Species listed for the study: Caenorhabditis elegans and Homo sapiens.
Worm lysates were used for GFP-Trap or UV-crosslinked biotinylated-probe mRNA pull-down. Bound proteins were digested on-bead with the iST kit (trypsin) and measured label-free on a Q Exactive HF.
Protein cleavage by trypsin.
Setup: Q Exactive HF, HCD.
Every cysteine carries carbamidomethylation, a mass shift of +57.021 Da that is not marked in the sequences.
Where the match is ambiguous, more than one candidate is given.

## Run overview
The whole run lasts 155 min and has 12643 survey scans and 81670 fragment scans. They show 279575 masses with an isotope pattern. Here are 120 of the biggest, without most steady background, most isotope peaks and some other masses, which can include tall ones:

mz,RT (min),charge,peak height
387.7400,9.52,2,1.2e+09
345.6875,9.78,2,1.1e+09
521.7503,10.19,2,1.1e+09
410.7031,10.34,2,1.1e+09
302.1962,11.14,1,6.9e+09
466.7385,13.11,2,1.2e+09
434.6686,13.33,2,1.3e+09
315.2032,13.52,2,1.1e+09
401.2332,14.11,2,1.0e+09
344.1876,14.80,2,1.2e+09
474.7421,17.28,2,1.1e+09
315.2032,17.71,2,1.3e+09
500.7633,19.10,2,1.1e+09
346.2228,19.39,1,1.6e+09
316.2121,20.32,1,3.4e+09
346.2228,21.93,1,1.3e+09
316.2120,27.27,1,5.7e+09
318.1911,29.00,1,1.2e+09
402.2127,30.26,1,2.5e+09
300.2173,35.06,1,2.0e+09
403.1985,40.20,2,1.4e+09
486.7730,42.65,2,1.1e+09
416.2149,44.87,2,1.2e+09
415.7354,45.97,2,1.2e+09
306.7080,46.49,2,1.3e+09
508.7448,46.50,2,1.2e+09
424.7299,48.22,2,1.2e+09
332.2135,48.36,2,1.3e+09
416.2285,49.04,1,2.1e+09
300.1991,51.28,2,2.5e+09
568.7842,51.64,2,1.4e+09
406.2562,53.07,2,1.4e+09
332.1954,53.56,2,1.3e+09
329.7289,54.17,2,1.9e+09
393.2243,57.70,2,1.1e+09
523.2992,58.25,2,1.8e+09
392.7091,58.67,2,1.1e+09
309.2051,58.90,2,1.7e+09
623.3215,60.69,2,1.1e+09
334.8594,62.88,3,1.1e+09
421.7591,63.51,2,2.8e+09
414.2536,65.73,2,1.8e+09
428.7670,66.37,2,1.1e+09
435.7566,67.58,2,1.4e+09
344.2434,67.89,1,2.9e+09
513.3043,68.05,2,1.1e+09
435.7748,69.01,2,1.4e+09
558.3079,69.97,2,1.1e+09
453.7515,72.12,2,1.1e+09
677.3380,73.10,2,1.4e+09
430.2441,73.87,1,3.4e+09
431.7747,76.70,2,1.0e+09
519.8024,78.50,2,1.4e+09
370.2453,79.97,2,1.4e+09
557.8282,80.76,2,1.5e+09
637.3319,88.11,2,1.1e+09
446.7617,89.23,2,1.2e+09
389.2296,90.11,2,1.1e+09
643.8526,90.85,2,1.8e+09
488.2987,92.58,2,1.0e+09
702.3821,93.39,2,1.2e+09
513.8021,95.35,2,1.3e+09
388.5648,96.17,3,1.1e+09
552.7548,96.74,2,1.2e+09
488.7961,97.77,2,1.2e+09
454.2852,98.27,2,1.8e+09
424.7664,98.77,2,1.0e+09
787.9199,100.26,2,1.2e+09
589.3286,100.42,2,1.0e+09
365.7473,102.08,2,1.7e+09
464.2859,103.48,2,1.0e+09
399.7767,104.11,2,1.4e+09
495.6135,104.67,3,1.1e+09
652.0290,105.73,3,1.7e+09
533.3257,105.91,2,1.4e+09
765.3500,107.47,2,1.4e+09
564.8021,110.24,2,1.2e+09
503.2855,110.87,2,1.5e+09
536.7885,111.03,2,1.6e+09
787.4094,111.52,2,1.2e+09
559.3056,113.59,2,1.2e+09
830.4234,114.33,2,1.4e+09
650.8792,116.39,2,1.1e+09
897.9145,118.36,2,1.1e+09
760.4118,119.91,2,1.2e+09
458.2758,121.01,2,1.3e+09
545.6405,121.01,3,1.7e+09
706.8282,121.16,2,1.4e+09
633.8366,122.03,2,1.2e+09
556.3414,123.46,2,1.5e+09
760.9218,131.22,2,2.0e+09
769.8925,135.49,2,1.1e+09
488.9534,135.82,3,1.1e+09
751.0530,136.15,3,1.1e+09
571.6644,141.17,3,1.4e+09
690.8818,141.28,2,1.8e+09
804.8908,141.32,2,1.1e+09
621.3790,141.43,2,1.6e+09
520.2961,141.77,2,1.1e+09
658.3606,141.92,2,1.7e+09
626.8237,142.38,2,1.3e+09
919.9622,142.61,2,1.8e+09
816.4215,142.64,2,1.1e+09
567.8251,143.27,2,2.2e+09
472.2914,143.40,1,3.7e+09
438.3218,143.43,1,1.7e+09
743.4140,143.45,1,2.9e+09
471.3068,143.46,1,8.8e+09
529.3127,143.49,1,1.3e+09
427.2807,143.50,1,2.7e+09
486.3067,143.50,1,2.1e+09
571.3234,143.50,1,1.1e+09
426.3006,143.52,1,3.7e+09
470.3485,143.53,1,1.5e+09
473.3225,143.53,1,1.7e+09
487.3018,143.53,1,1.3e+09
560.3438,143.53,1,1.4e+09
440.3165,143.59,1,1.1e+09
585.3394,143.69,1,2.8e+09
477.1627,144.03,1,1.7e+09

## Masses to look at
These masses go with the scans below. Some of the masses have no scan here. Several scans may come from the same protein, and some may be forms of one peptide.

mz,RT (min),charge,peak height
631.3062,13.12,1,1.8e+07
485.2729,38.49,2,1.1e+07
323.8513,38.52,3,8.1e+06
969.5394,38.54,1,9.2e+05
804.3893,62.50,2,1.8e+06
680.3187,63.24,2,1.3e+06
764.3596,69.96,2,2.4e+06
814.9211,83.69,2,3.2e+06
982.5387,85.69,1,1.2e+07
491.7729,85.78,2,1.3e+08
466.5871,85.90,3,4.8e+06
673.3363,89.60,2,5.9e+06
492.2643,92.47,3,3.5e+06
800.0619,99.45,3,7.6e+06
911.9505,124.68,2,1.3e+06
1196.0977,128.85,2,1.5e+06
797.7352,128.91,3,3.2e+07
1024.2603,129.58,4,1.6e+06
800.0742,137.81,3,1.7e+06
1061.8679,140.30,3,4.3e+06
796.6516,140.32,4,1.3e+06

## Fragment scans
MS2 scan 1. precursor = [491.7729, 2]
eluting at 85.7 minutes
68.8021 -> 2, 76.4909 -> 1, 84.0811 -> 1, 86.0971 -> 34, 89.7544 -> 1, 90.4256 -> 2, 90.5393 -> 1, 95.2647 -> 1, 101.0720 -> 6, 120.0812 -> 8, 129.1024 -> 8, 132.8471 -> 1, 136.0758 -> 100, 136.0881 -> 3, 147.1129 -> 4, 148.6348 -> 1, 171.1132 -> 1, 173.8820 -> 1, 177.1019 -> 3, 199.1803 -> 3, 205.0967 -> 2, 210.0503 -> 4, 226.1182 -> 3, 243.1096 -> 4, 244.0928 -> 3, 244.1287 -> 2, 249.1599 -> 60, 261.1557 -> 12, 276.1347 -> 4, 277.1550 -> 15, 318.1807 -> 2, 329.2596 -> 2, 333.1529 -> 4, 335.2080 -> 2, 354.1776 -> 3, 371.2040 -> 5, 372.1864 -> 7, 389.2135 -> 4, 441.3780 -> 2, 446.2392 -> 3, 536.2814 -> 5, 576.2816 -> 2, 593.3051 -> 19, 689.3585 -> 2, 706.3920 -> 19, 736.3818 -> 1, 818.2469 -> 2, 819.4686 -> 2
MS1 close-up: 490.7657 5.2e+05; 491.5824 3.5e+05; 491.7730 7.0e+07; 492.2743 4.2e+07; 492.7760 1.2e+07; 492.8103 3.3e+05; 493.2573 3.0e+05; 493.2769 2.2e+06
Fragment annotation:
147.1129,y1
261.1557,y2
389.2135,y3
536.2814,y4
593.3051,y5
706.3920,y6
819.4686,y7
277.1550,b2
129.1024,y1-18
244.1287,y2-17
371.2040,y3-18
372.1864,y3-17
576.2816,y5-17
689.3585,y6-17
249.1599,a2
171.1132,int(IG)
177.1019,int(GF-28)
205.0967,int(GF)
243.1096,int(QN)
276.1347,int(FQ)
318.1807,int(IGF)
333.1529,int(GFQ)
446.2392,int(IGFQ)
84.0811,K-17 immonium
86.0971,L/I immonium
101.0720,Q immonium
120.0812,F immonium
136.0758,Y immonium
Candidate: YLIGFQNK - 0.99

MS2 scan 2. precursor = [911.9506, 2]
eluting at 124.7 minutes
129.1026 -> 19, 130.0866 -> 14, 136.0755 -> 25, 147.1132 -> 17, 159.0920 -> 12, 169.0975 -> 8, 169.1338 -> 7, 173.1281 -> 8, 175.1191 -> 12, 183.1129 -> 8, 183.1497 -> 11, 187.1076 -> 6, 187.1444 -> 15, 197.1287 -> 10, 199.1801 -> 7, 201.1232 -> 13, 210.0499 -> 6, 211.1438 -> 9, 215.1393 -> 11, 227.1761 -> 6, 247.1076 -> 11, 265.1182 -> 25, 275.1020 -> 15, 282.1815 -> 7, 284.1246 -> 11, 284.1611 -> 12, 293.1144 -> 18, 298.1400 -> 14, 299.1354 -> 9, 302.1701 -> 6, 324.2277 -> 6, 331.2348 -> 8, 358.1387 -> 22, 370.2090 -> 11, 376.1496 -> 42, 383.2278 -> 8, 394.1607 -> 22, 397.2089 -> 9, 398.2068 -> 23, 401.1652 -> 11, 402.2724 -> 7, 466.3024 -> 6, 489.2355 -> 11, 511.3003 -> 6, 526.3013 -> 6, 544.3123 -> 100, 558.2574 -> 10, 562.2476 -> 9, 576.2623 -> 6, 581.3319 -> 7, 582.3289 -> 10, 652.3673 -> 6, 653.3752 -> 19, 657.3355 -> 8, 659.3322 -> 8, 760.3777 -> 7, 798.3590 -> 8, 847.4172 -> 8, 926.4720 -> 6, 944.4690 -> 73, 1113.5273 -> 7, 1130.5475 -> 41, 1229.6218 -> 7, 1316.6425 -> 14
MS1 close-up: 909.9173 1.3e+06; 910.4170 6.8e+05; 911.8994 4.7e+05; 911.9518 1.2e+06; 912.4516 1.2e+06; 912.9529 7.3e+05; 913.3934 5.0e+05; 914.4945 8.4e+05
Fragment annotation:
147.1132,y1
544.3123,y5
659.3322,y6
760.3777,y7
847.4172,y8
944.4690,y9
1130.5475,y10
1229.6218,y11
1316.6425,y12
293.1144,b2
394.1607,b3
129.1026,y1-18
130.0866,y1-17
526.3013,y5-18
926.4720,y9-18
1113.5273,y10-17
275.1020,b2-18
376.1496,b3-18
489.2355,b4-18
576.2623,b5-18
265.1182,a2
169.0975,int(SV-18)
173.1281,int(IS-28)
183.1129,int(IS-18)
187.1076,int(SV)
187.1444,int(TI-28)
197.1287,int(TI-18)
201.1232,int(IS)
215.1393,int(TI)
284.1611,int(TIS-18)
299.1354,int(PSN)
302.1701,int(TIS)
398.2068,int(PSNV)
401.1652,int(PSTD)
136.0755,Y immonium
159.0920,W immonium
Candidate: EYTISVWPSTDPSNVK - 0.99

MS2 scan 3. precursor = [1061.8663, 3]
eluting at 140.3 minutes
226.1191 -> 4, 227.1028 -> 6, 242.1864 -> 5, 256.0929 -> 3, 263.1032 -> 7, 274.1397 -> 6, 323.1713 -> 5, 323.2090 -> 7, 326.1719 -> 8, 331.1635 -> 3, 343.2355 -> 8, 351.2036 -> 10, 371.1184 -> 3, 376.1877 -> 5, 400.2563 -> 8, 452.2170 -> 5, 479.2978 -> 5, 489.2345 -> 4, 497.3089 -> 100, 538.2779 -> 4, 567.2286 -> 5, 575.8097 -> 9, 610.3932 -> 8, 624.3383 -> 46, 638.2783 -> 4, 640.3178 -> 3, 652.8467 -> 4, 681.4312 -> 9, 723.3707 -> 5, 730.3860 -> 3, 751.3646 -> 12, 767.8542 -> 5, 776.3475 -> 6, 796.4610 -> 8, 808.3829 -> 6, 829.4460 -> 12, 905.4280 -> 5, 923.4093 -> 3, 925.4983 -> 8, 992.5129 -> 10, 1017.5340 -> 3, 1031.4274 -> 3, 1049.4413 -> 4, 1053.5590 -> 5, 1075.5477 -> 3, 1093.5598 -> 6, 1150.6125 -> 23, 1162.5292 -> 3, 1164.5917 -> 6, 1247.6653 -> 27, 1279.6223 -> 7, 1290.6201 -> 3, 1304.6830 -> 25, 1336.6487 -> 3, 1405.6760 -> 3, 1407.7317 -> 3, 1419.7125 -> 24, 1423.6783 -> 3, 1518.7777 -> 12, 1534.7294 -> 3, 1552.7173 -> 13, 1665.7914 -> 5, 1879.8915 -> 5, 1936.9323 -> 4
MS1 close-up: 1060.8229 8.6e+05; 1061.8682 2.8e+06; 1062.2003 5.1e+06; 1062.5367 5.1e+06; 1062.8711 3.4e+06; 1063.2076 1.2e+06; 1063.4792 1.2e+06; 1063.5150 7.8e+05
Fragment annotation:
343.2355,y3
400.2563,y4
497.3089,y5
610.3932,y6
681.4312,y7
796.4610,y8
925.4983,y9
1053.5590,y10
1150.6125,y11
575.8097,y11^2+
1247.6653,y12
624.3383,y12^2+
1304.6830,y13
652.8467,y13^2+
1419.7125,y14
1518.7777,y15
263.1032,b2
376.1877,b3
829.4460,b7
992.5129,b8
1093.5598,b9
1164.5917,b10
1279.6223,b11
640.3178,b11^2+
1336.6487,b12
1423.6783,b13
1552.7173,b14
1665.7914,b15
1879.8915,b17
1936.9323,b18
1075.5477,b9-18
538.2779,b9-18^2+
1405.6760,b13-18
767.8542,b14-18^2+
226.1191,int(PQ)
227.1028,int(PE)
242.1864,int(LK)
323.1713,int(PPQ)
326.1719,int(PEV)
351.2036,int(PGPV)
452.2170,int(PPQE)
489.2345,int(PEVY)
638.2783,int(PPQEDA)
Candidate: FDLKPEVYTADGSEIVDGPPQEDALPGPVK - 0.99

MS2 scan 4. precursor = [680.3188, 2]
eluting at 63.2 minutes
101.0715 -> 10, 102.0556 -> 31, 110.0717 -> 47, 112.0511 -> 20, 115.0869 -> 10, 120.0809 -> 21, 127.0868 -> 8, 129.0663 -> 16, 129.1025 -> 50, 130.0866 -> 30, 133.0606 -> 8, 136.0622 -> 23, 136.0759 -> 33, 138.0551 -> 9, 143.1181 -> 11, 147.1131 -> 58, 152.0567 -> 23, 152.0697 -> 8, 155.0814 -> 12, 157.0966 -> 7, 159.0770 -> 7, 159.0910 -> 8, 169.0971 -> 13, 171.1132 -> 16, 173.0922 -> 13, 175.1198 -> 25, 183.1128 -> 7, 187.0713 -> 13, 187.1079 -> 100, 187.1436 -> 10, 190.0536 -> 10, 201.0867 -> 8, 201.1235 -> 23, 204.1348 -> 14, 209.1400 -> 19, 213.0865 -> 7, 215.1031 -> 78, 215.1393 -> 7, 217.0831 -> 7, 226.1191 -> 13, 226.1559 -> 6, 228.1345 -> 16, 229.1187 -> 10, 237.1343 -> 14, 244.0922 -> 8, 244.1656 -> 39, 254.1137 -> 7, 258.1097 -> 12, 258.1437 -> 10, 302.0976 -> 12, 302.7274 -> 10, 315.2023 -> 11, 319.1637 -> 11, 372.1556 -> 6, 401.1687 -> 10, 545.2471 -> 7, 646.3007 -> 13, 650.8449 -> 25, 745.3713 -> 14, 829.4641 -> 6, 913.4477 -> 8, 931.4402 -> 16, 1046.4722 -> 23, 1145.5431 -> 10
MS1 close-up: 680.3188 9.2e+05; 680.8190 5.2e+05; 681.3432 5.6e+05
Fragment annotation:
147.1131,y1
244.1656,y2
315.2023,y3
545.2471,y5
646.3007,y6
745.3713,y7
931.4402,y9
1046.4722,y10
1145.5431,y11
215.1031,b2
129.1025,y1-18
130.0866,y1-17
226.1559,y2-18
187.1079,a2
302.0976,int(DGE)
401.1687,int(VDGE)
102.0556,E immonium
Candidate: DVVDGEVTDDAPK - 0.99

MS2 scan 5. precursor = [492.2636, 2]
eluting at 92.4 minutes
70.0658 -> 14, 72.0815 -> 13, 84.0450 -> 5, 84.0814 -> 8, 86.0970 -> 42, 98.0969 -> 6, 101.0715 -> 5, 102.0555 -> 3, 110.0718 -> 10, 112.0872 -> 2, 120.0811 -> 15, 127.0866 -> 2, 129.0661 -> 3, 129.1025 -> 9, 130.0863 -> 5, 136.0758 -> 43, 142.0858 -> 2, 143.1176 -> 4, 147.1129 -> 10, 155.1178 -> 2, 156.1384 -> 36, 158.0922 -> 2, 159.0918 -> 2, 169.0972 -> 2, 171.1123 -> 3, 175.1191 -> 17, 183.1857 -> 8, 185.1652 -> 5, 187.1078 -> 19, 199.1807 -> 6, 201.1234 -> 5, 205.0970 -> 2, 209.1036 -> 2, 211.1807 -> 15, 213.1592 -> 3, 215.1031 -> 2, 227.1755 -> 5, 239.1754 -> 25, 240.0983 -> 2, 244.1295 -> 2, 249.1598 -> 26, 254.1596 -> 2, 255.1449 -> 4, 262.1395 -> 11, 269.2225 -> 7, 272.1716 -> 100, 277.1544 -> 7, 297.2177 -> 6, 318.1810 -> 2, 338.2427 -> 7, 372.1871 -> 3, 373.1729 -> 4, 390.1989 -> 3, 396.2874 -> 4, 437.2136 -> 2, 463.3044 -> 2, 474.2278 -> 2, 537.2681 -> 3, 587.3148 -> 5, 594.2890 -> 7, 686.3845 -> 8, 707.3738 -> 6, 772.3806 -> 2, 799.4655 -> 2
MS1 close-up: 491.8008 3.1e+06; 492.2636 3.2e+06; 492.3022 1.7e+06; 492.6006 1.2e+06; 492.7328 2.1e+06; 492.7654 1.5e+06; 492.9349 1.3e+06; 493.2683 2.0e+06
Against scan 1, this peptide measures about 0.98 Da heavier. Shared peaks include that scan's b2 and y1. Shifted by that mass: that scan's y2 to 262.1395, y3 to 390.1989, y4 to 537.2681, y5 to 594.2890, y6 to 707.3738.
Fragment annotation:
147.1129,y1
262.1395,y2
390.1989,y3
537.2681,y4
594.2890,y5
707.3738,y6
277.1544,b2
129.1025,y1-18
130.0863,y1-17
244.1295,y2-18
372.1871,y3-18
373.1729,y3-17
249.1598,a2
318.1810,int(IGF)
84.0450,Q-17 immonium
84.0814,K-17 immonium
86.0970,L/I immonium
101.0715,Q immonium
120.0811,F immonium
136.0758,Y immonium
Candidate: YLIGFQN[Deamidated]K - 0.95

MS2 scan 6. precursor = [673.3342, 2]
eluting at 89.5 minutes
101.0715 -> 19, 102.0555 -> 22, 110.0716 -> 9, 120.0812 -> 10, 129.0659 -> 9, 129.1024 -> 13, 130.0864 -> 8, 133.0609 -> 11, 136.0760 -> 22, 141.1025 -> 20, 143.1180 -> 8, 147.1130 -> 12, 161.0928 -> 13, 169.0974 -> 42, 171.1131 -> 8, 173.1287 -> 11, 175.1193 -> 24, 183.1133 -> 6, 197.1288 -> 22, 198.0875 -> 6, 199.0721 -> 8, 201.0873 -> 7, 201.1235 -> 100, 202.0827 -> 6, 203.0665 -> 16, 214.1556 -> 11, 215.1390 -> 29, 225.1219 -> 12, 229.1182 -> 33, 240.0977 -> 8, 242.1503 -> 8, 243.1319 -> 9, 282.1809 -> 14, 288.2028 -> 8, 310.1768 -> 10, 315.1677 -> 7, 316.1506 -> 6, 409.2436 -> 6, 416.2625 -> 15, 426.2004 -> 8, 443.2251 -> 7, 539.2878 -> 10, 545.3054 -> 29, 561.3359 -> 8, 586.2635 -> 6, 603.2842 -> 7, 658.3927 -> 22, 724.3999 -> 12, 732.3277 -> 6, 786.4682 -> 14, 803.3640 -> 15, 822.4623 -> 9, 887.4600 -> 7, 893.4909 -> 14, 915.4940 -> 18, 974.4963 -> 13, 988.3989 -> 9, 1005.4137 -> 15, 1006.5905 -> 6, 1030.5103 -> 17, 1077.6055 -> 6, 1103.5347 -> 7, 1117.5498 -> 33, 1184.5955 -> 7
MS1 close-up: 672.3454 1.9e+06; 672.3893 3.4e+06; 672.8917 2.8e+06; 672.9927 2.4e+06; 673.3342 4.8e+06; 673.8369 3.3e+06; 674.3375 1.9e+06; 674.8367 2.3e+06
Fragment annotation:
175.1193,y1
288.2028,y2
561.3359,y5
724.3999,y6
887.4600,y7
974.4963,y8
1103.5347,y9
243.1319,b2
225.1219,b2-18
102.0555,a1
215.1390,a2
136.0760,Y immonium
Candidate: ELESYYTATIR - 0.99

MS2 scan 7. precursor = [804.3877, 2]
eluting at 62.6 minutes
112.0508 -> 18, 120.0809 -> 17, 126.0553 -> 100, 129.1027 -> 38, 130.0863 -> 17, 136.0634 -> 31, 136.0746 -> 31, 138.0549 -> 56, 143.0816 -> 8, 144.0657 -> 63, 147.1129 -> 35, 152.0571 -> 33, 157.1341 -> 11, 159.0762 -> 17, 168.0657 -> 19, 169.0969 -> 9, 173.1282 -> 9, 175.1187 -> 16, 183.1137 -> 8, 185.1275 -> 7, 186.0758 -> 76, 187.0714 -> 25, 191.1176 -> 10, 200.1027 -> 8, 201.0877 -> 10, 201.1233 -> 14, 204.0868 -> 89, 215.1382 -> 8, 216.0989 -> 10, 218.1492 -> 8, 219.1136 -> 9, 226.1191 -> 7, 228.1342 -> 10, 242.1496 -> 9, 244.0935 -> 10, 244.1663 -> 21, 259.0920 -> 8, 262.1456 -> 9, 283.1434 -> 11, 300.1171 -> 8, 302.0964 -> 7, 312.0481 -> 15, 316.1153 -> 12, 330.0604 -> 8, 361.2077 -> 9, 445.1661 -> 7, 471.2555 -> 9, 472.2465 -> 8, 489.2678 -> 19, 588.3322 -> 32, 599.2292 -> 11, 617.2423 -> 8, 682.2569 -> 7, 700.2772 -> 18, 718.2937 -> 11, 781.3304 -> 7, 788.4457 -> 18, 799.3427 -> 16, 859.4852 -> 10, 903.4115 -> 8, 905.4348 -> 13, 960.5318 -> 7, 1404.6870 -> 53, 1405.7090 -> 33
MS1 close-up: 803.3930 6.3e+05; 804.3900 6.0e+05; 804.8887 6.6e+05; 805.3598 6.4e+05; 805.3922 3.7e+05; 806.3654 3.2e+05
Fragment annotation:
147.1129,y1
361.2077,y3
489.2678,y4
588.3322,y5
788.4457,y7
859.4852,y8
960.5318,y9
187.0714,b2
316.1153,b3
617.2423,b6
718.2937,b7
129.1027,y1-18
130.0863,y1-17
471.2555,y4-18
472.2465,y4-17
599.2292,b6-18
700.2772,b7-18
799.3427,b8-18
159.0762,a2
138.0549,ox HexNAc fragment
144.0657,ox HexNAc fragment
168.0657,ox HexNAc-2H2O
186.0758,ox HexNAc-H2O
204.0868,ox HexNAc
1404.6870,Y0
173.1282,int(TV-28)
183.1137,int(TV-18)
201.0877,int(AE)
201.1233,int(TV)
228.1342,int(VQ)
259.0920,int(EE)
Candidate: DAEETATVVQVDK plus O-linked sugar of composition HexNAc1 (+203.079 Da), site not determined - 0.90

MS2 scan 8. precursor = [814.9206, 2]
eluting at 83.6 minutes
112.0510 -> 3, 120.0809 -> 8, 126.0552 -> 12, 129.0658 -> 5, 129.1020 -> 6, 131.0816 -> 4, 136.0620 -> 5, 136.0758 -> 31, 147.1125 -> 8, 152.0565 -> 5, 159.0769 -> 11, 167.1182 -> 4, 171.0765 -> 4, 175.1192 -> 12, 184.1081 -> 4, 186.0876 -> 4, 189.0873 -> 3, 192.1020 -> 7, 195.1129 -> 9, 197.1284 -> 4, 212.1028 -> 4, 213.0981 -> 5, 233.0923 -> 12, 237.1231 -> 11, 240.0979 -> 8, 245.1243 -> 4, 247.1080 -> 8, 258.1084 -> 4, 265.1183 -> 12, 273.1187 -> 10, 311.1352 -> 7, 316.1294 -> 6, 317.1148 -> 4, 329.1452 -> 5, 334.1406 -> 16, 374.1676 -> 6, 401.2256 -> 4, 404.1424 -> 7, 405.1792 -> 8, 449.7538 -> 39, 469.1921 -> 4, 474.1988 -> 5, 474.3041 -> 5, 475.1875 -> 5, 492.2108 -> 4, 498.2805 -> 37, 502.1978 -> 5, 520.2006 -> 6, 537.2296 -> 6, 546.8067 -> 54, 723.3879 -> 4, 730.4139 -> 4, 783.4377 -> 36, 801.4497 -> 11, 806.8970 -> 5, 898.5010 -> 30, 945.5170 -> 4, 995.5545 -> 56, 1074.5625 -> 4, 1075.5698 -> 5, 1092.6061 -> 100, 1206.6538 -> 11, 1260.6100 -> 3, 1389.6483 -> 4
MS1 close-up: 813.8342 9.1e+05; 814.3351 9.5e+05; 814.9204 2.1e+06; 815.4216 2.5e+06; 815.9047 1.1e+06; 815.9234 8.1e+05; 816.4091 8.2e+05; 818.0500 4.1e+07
Fragment annotation:
175.1192,y1
474.3041,y4
801.4497,y7
401.2256,y7^2+
898.5010,y8
449.7538,y8^2+
995.5545,y9
498.2805,y9^2+
1092.6061,y10
546.8067,y10^2+
1206.6538,y11
265.1183,b2
537.2296,b5
245.1243,y2-17
783.4377,y7-18
1075.5698,y10-17
247.1080,b2-18
334.1406,b3-18
405.1792,b4-18
520.2006,b5-17
237.1231,a2
131.0816,int(SA-28)
159.0769,int(SA)
167.1182,int(PP-28)
171.0765,int(TS-18)
184.1081,int(NP-28)
186.0876,int(AN)
189.0873,int(TS)
195.1129,int(PP)
212.1028,int(NP)
273.1187,int(SAN)
374.1676,int(TSAN)
136.0758,Y immonium
Candidate: YTSANPPPPTELVSR - 0.99

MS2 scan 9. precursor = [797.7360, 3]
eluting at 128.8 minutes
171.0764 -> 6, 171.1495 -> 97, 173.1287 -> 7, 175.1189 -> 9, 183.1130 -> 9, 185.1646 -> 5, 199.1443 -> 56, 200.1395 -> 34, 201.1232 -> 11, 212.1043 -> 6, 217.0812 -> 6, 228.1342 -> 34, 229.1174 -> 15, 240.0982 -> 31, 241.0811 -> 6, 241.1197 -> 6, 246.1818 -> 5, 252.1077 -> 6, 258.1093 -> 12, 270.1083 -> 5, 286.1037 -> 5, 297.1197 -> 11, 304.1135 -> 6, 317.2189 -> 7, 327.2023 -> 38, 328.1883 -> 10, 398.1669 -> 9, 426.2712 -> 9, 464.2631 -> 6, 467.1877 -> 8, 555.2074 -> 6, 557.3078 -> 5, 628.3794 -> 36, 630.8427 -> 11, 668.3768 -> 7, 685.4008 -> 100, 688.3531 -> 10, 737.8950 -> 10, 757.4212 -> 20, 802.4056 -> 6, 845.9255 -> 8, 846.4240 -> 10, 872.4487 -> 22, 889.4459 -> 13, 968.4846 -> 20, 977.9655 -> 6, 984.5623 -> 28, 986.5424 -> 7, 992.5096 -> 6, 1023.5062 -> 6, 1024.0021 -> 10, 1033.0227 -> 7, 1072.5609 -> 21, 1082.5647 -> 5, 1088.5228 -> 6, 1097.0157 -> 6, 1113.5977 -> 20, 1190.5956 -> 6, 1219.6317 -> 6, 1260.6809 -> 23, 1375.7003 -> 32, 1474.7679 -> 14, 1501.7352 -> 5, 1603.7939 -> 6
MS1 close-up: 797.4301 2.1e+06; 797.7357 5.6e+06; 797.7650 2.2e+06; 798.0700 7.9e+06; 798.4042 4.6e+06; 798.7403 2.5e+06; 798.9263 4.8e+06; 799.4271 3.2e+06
Fragment annotation:
246.1818,y2
317.2189,y3
685.4008,y6
984.5623,y8
1113.5977,y9
557.3078,y9^2+
1260.6809,y10
630.8427,y10^2+
1375.7003,y11
688.3531,y11^2+
1474.7679,y12
737.8950,y12^2+
1603.7939,y13
802.4056,y13^2+
845.9255,y14^2+
889.4459,y15^2+
968.4846,y17^2+
1097.0157,y19^2+
199.1443,b2
328.1883,b3
668.3768,y6-17
1023.5062,y18-18^2+
1024.0021,y18-17^2+
1088.5228,y19-17^2+
171.1495,a2
201.1232,int(VE-28)
217.0812,int(SE)
229.1174,int(VE)
240.0982,int(EQ-18)
258.1093,int(EQ)
286.1037,int(SSE-18)
304.1135,int(SSE)
846.4240,y14^2+ isotope
Candidate: VVEQGTSSEVDFEWIPRDAVK - 0.99

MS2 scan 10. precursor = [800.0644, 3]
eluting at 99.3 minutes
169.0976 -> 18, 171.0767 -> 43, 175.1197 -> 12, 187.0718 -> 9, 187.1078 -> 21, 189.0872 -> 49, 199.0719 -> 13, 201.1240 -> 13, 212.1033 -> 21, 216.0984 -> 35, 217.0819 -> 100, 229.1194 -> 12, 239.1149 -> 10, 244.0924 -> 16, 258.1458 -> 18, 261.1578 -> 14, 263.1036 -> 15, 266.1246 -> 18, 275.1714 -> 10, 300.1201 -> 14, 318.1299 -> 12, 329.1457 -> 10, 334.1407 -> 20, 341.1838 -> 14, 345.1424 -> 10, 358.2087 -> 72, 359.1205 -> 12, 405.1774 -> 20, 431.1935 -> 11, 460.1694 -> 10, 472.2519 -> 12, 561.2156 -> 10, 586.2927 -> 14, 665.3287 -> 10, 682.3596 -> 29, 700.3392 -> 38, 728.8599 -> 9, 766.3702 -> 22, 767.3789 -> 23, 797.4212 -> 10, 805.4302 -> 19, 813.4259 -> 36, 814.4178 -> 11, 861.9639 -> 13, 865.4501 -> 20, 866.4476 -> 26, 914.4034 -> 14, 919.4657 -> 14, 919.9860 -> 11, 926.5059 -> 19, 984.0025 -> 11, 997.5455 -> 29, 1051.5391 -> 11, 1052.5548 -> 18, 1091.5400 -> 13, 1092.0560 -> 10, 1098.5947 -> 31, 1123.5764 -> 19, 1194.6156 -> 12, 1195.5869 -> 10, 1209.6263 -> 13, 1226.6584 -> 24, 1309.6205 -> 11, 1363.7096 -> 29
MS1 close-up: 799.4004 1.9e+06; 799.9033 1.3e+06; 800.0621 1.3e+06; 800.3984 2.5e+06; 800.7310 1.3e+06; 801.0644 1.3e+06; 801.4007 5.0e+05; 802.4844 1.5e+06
Fragment annotation:
261.1578,y2
358.2087,y3
472.2519,y4
586.2927,y5
700.3392,y6
813.4259,y7
926.5059,y8
997.5455,y9
1098.5947,y10
1226.6584,y11
1363.7096,y12
682.3596,y12^2+
805.4302,y14^2+
861.9639,y15^2+
984.0025,y17^2+
1091.5400,y19^2+
217.0819,b2
318.1299,b3
561.2156,b5
341.1838,y3-17
1209.6263,y11-17
199.0719,b2-18
300.1201,b3-18
189.0872,a2
201.1240,int(DI-28)
212.1033,int(NP)
216.0984,int(TN)
229.1194,int(DI)
244.0924,int(NE)
266.1246,int(HQ)
345.1424,int(TNE)
359.1205,int(NED)
460.1694,int(DTNE)
Candidate: TDTNEDIFVHQTAIINNNPNK - 0.99

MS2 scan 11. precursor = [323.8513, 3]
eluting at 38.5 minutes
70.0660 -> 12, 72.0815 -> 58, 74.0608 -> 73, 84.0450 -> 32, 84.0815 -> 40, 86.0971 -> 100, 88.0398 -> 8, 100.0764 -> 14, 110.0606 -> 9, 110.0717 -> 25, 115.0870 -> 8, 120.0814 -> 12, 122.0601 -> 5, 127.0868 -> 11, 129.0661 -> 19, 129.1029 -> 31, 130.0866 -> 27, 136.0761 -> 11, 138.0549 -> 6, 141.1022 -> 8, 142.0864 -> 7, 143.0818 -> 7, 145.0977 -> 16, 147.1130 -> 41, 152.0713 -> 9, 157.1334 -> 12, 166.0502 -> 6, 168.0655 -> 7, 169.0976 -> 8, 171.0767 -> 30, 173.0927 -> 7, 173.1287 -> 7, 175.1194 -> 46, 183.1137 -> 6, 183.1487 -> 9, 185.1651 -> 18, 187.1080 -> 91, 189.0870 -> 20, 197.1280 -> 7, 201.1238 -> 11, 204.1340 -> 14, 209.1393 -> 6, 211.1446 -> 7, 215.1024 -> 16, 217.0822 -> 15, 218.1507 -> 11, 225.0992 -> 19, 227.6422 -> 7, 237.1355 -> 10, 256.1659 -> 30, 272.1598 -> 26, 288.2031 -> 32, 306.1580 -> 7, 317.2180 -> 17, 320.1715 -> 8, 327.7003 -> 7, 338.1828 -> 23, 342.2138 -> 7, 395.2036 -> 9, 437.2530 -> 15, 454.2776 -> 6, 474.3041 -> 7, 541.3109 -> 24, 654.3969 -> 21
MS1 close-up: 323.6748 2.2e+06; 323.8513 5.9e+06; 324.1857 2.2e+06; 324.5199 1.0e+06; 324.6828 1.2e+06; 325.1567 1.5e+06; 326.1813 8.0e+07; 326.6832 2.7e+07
Fragment annotation:
147.1130,y1
74.0608,y1^2+
218.1507,y2
317.2180,y3
454.2776,y4
227.6422,y4^2+
541.3109,y5
654.3969,y6
327.7003,y6^2+
217.0822,b2
129.1029,y1-18
130.0866,y1-17
201.1238,y2-17
437.2530,y4-17
189.0870,a2
320.1715,int(LSH-18)
338.1828,int(LSH)
395.2036,int(SHVA)
72.0815,V immonium
84.0815,K-17 immonium
86.0971,L/I immonium
88.0398,D immonium
110.0717,H immonium
Candidate: TDVLSHVAK - 0.99

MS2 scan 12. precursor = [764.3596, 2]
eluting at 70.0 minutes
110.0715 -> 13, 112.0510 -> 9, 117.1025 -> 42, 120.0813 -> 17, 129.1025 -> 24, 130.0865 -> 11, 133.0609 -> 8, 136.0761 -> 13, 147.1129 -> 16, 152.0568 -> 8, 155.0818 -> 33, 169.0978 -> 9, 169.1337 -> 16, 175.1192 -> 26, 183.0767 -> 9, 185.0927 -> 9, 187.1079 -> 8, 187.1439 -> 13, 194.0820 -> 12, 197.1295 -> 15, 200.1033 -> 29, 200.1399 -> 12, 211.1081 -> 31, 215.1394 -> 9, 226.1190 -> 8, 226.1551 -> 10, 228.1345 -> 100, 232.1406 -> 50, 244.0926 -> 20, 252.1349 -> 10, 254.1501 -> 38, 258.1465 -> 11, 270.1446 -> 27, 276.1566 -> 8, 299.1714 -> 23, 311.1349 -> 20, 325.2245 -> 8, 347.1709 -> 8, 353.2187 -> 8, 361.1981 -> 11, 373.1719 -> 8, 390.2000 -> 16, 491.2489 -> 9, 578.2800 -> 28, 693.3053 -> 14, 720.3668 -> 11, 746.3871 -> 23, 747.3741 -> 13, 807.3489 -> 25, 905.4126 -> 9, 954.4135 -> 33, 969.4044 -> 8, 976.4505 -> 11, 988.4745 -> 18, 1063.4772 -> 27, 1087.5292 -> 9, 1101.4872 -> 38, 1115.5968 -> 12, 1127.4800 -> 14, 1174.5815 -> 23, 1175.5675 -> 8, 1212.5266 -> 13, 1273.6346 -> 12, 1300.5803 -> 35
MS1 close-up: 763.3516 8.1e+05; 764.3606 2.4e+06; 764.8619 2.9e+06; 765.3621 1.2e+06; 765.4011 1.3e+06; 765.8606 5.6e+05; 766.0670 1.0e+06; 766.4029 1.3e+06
Fragment annotation:
147.1129,y1
276.1566,y2
390.2000,y3
491.2489,y4
578.2800,y5
693.3053,y6
807.3489,y7
954.4135,y8
1101.4872,y9
1300.5803,y11
228.1345,b2
299.1714,b3
129.1025,y1-18
130.0865,y1-17
258.1465,y2-18
373.1719,y3-17
1212.5266,y10-17
211.1081,b2-17
200.1399,a2
347.1709,int(AQF)
120.0813,F immonium
Candidate: VQAQFFNDSTNEK - 0.99

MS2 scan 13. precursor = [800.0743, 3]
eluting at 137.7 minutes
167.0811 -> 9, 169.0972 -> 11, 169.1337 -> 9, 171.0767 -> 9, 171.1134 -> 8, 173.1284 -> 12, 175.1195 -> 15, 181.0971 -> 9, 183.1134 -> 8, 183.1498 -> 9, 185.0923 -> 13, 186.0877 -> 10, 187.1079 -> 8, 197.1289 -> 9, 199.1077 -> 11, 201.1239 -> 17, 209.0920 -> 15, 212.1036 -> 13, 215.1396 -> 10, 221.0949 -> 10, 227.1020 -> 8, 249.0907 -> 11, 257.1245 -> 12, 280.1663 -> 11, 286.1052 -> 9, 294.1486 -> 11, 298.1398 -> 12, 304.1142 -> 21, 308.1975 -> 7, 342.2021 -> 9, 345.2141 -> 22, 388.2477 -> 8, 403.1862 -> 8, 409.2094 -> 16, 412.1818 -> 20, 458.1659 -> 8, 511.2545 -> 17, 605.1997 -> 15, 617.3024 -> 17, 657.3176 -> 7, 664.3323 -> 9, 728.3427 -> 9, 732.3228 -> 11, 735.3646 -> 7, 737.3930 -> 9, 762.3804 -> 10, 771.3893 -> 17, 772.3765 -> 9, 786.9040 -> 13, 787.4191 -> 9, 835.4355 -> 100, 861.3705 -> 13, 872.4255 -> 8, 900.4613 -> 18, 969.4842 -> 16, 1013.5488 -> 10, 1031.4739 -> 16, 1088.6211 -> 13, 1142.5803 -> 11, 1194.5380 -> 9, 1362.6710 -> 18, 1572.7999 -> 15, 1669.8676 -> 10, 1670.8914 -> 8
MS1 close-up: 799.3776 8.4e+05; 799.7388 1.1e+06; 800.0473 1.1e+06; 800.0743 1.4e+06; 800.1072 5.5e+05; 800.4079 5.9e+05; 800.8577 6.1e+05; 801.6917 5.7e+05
Fragment annotation:
737.3930,y6
900.4613,y7
1013.5488,y8
1142.5803,y9
1362.6710,y11
1572.7999,y13
786.9040,y13^2+
1669.8676,y14
835.4355,y14^2+
227.1020,b2
728.3427,b7
209.0920,b2-18
409.2094,b4-18
199.1077,a2
286.1052,int(TSD-18)
304.1142,int(TSD)
308.1975,int(PPI)
Candidate: EPVTSDVPPIGYEIYYVRGDK via the M+1 peak - 0.90

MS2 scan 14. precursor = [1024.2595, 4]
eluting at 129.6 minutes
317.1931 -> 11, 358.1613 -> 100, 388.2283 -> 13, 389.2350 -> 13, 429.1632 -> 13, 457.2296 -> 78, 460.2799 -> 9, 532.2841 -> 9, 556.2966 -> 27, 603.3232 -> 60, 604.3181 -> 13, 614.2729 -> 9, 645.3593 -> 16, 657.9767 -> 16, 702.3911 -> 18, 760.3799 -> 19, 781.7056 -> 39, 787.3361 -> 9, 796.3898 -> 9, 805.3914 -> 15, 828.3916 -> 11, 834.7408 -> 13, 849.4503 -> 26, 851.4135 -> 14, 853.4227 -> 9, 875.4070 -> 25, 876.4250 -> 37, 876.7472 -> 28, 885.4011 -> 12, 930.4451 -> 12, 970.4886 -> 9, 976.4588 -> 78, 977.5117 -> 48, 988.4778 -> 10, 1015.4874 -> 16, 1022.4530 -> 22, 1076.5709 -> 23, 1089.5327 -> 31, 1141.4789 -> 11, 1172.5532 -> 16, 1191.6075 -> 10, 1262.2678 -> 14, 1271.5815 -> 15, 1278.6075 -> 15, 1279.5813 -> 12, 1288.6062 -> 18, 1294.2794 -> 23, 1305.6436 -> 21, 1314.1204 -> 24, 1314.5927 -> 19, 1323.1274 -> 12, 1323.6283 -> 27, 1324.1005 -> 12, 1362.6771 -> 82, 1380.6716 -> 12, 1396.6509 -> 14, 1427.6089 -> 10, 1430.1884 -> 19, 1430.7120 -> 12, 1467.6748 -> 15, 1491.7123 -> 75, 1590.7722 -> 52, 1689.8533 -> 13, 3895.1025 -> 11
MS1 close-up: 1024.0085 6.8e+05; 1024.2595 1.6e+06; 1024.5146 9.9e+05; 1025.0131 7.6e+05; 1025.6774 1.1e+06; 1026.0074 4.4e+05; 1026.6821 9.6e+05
Fragment annotation:
389.2350,y3
460.2799,y4
645.3593,y6
760.3799,y7
875.4070,y8
976.4588,y9
1089.5327,y10
1323.6283,y12
1380.6716,y13
1467.6748,y14
1430.1884,y28^2+
1294.2794,y38^3+
1305.6436,y12-18
1362.6771,y13-18
Candidate: VLPTDDSGNVVHPITRPDGTPLGTDASGSFITDDGQAIEK via the M+1 peak - 0.85

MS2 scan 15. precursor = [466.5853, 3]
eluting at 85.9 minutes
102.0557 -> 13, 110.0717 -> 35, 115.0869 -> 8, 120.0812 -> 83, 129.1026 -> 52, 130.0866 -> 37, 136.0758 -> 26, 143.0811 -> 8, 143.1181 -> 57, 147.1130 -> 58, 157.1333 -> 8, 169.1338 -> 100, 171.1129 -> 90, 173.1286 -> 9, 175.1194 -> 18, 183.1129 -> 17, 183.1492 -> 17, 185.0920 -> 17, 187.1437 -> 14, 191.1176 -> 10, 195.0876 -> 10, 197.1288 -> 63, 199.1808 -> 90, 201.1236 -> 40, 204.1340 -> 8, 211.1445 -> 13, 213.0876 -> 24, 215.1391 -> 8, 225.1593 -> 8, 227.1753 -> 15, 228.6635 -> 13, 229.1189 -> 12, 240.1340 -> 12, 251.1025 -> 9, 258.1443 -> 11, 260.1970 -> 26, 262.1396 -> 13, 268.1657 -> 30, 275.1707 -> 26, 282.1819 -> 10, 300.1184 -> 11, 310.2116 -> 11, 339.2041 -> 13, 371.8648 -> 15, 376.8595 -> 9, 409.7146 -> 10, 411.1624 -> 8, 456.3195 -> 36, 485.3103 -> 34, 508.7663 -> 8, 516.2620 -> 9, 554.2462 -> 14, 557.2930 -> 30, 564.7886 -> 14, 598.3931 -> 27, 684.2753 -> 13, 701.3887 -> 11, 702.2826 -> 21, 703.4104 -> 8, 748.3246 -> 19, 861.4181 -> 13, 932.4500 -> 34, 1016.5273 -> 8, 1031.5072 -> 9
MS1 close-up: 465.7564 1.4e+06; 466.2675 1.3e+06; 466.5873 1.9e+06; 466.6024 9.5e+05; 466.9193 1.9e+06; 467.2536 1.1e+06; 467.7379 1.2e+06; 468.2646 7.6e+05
Fragment annotation:
147.1130,y1
262.1396,y2
554.2462,y4
748.3246,y6
861.4181,y7
932.4500,y8
1031.5072,y9
516.2620,y9^2+
564.7886,y10^2+
376.8595,y10^3+
171.1129,b2
129.1026,y1-18
130.0866,y1-17
143.1181,a2
268.1657,int(AVP)
102.0557,E immonium
110.0717,H immonium
136.0758,Y immonium
Candidate: VAVPVALGHYEDK - 0.99

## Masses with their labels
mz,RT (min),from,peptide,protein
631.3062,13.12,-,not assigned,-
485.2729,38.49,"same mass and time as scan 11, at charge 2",TDVLSHVAK,tmem-120
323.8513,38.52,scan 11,TDVLSHVAK,tmem-120
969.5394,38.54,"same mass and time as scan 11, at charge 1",TDVLSHVAK,tmem-120
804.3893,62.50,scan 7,"DAEETATVVQVDK and O-linked sugar of composition HexNAc1 (+203.079 Da), position not fixed by the fragments",kin-36
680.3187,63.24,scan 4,DVVDGEVTDDAPK,trap-1
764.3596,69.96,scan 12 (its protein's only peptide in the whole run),VQAQFFNDSTNEK,rpoa-49 (rests on one peptide)
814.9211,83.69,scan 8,YTSANPPPPTELVSR,kin-36
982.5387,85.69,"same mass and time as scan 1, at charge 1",YLIGFQNK,trap-1
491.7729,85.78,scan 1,YLIGFQNK,trap-1
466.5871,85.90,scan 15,VAVPVALGHYEDK,dig-1
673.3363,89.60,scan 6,ELESYYTATIR,kin-36
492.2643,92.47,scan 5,YLIGFQN[Deamidated]K,trap-1
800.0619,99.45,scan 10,TDTNEDIFVHQTAIINNNPNK,cey-1
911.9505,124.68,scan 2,EYTISVWPSTDPSNVK,dig-1
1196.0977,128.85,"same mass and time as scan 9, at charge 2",VVEQGTSSEVDFEWIPRDAVK,trap-1
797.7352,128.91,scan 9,VVEQGTSSEVDFEWIPRDAVK,trap-1
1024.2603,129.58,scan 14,VLPTDDSGNVVHPITRPDGTPLGTDASGSFITDDGQAIEK via the M+1 peak,dig-1
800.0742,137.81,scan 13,EPVTSDVPPIGYEIYYVRGDK via the M+1 peak,dig-1
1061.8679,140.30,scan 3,FDLKPEVYTADGSEIVDGPPQEDALPGPVK,kin-36
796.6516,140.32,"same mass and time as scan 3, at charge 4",FDLKPEVYTADGSEIVDGPPQEDALPGPVK,kin-36

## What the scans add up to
- Scans 1, 4, 5 and 9: 3 peptides of Translocon-associated protein subunit alpha (trap-1, Q95XT5). These scans cover residues 21-33, 75-82 and 215-235 of its 257 residues.
- Scans 2, 13, 14 and 15: 4 peptides of Mesocentin (dig-1, Q09165). These scans cover residues 1722-1742, 2036-2051, 6443-6482 and 12428-12440 of its 13100 residues.
- Scans 3, 6, 7 and 8: 4 peptides of Protein kinase domain-containing protein (kin-36, O44561). These scans cover residues 240-250, 279-321 and 532-546 of its 553 residues.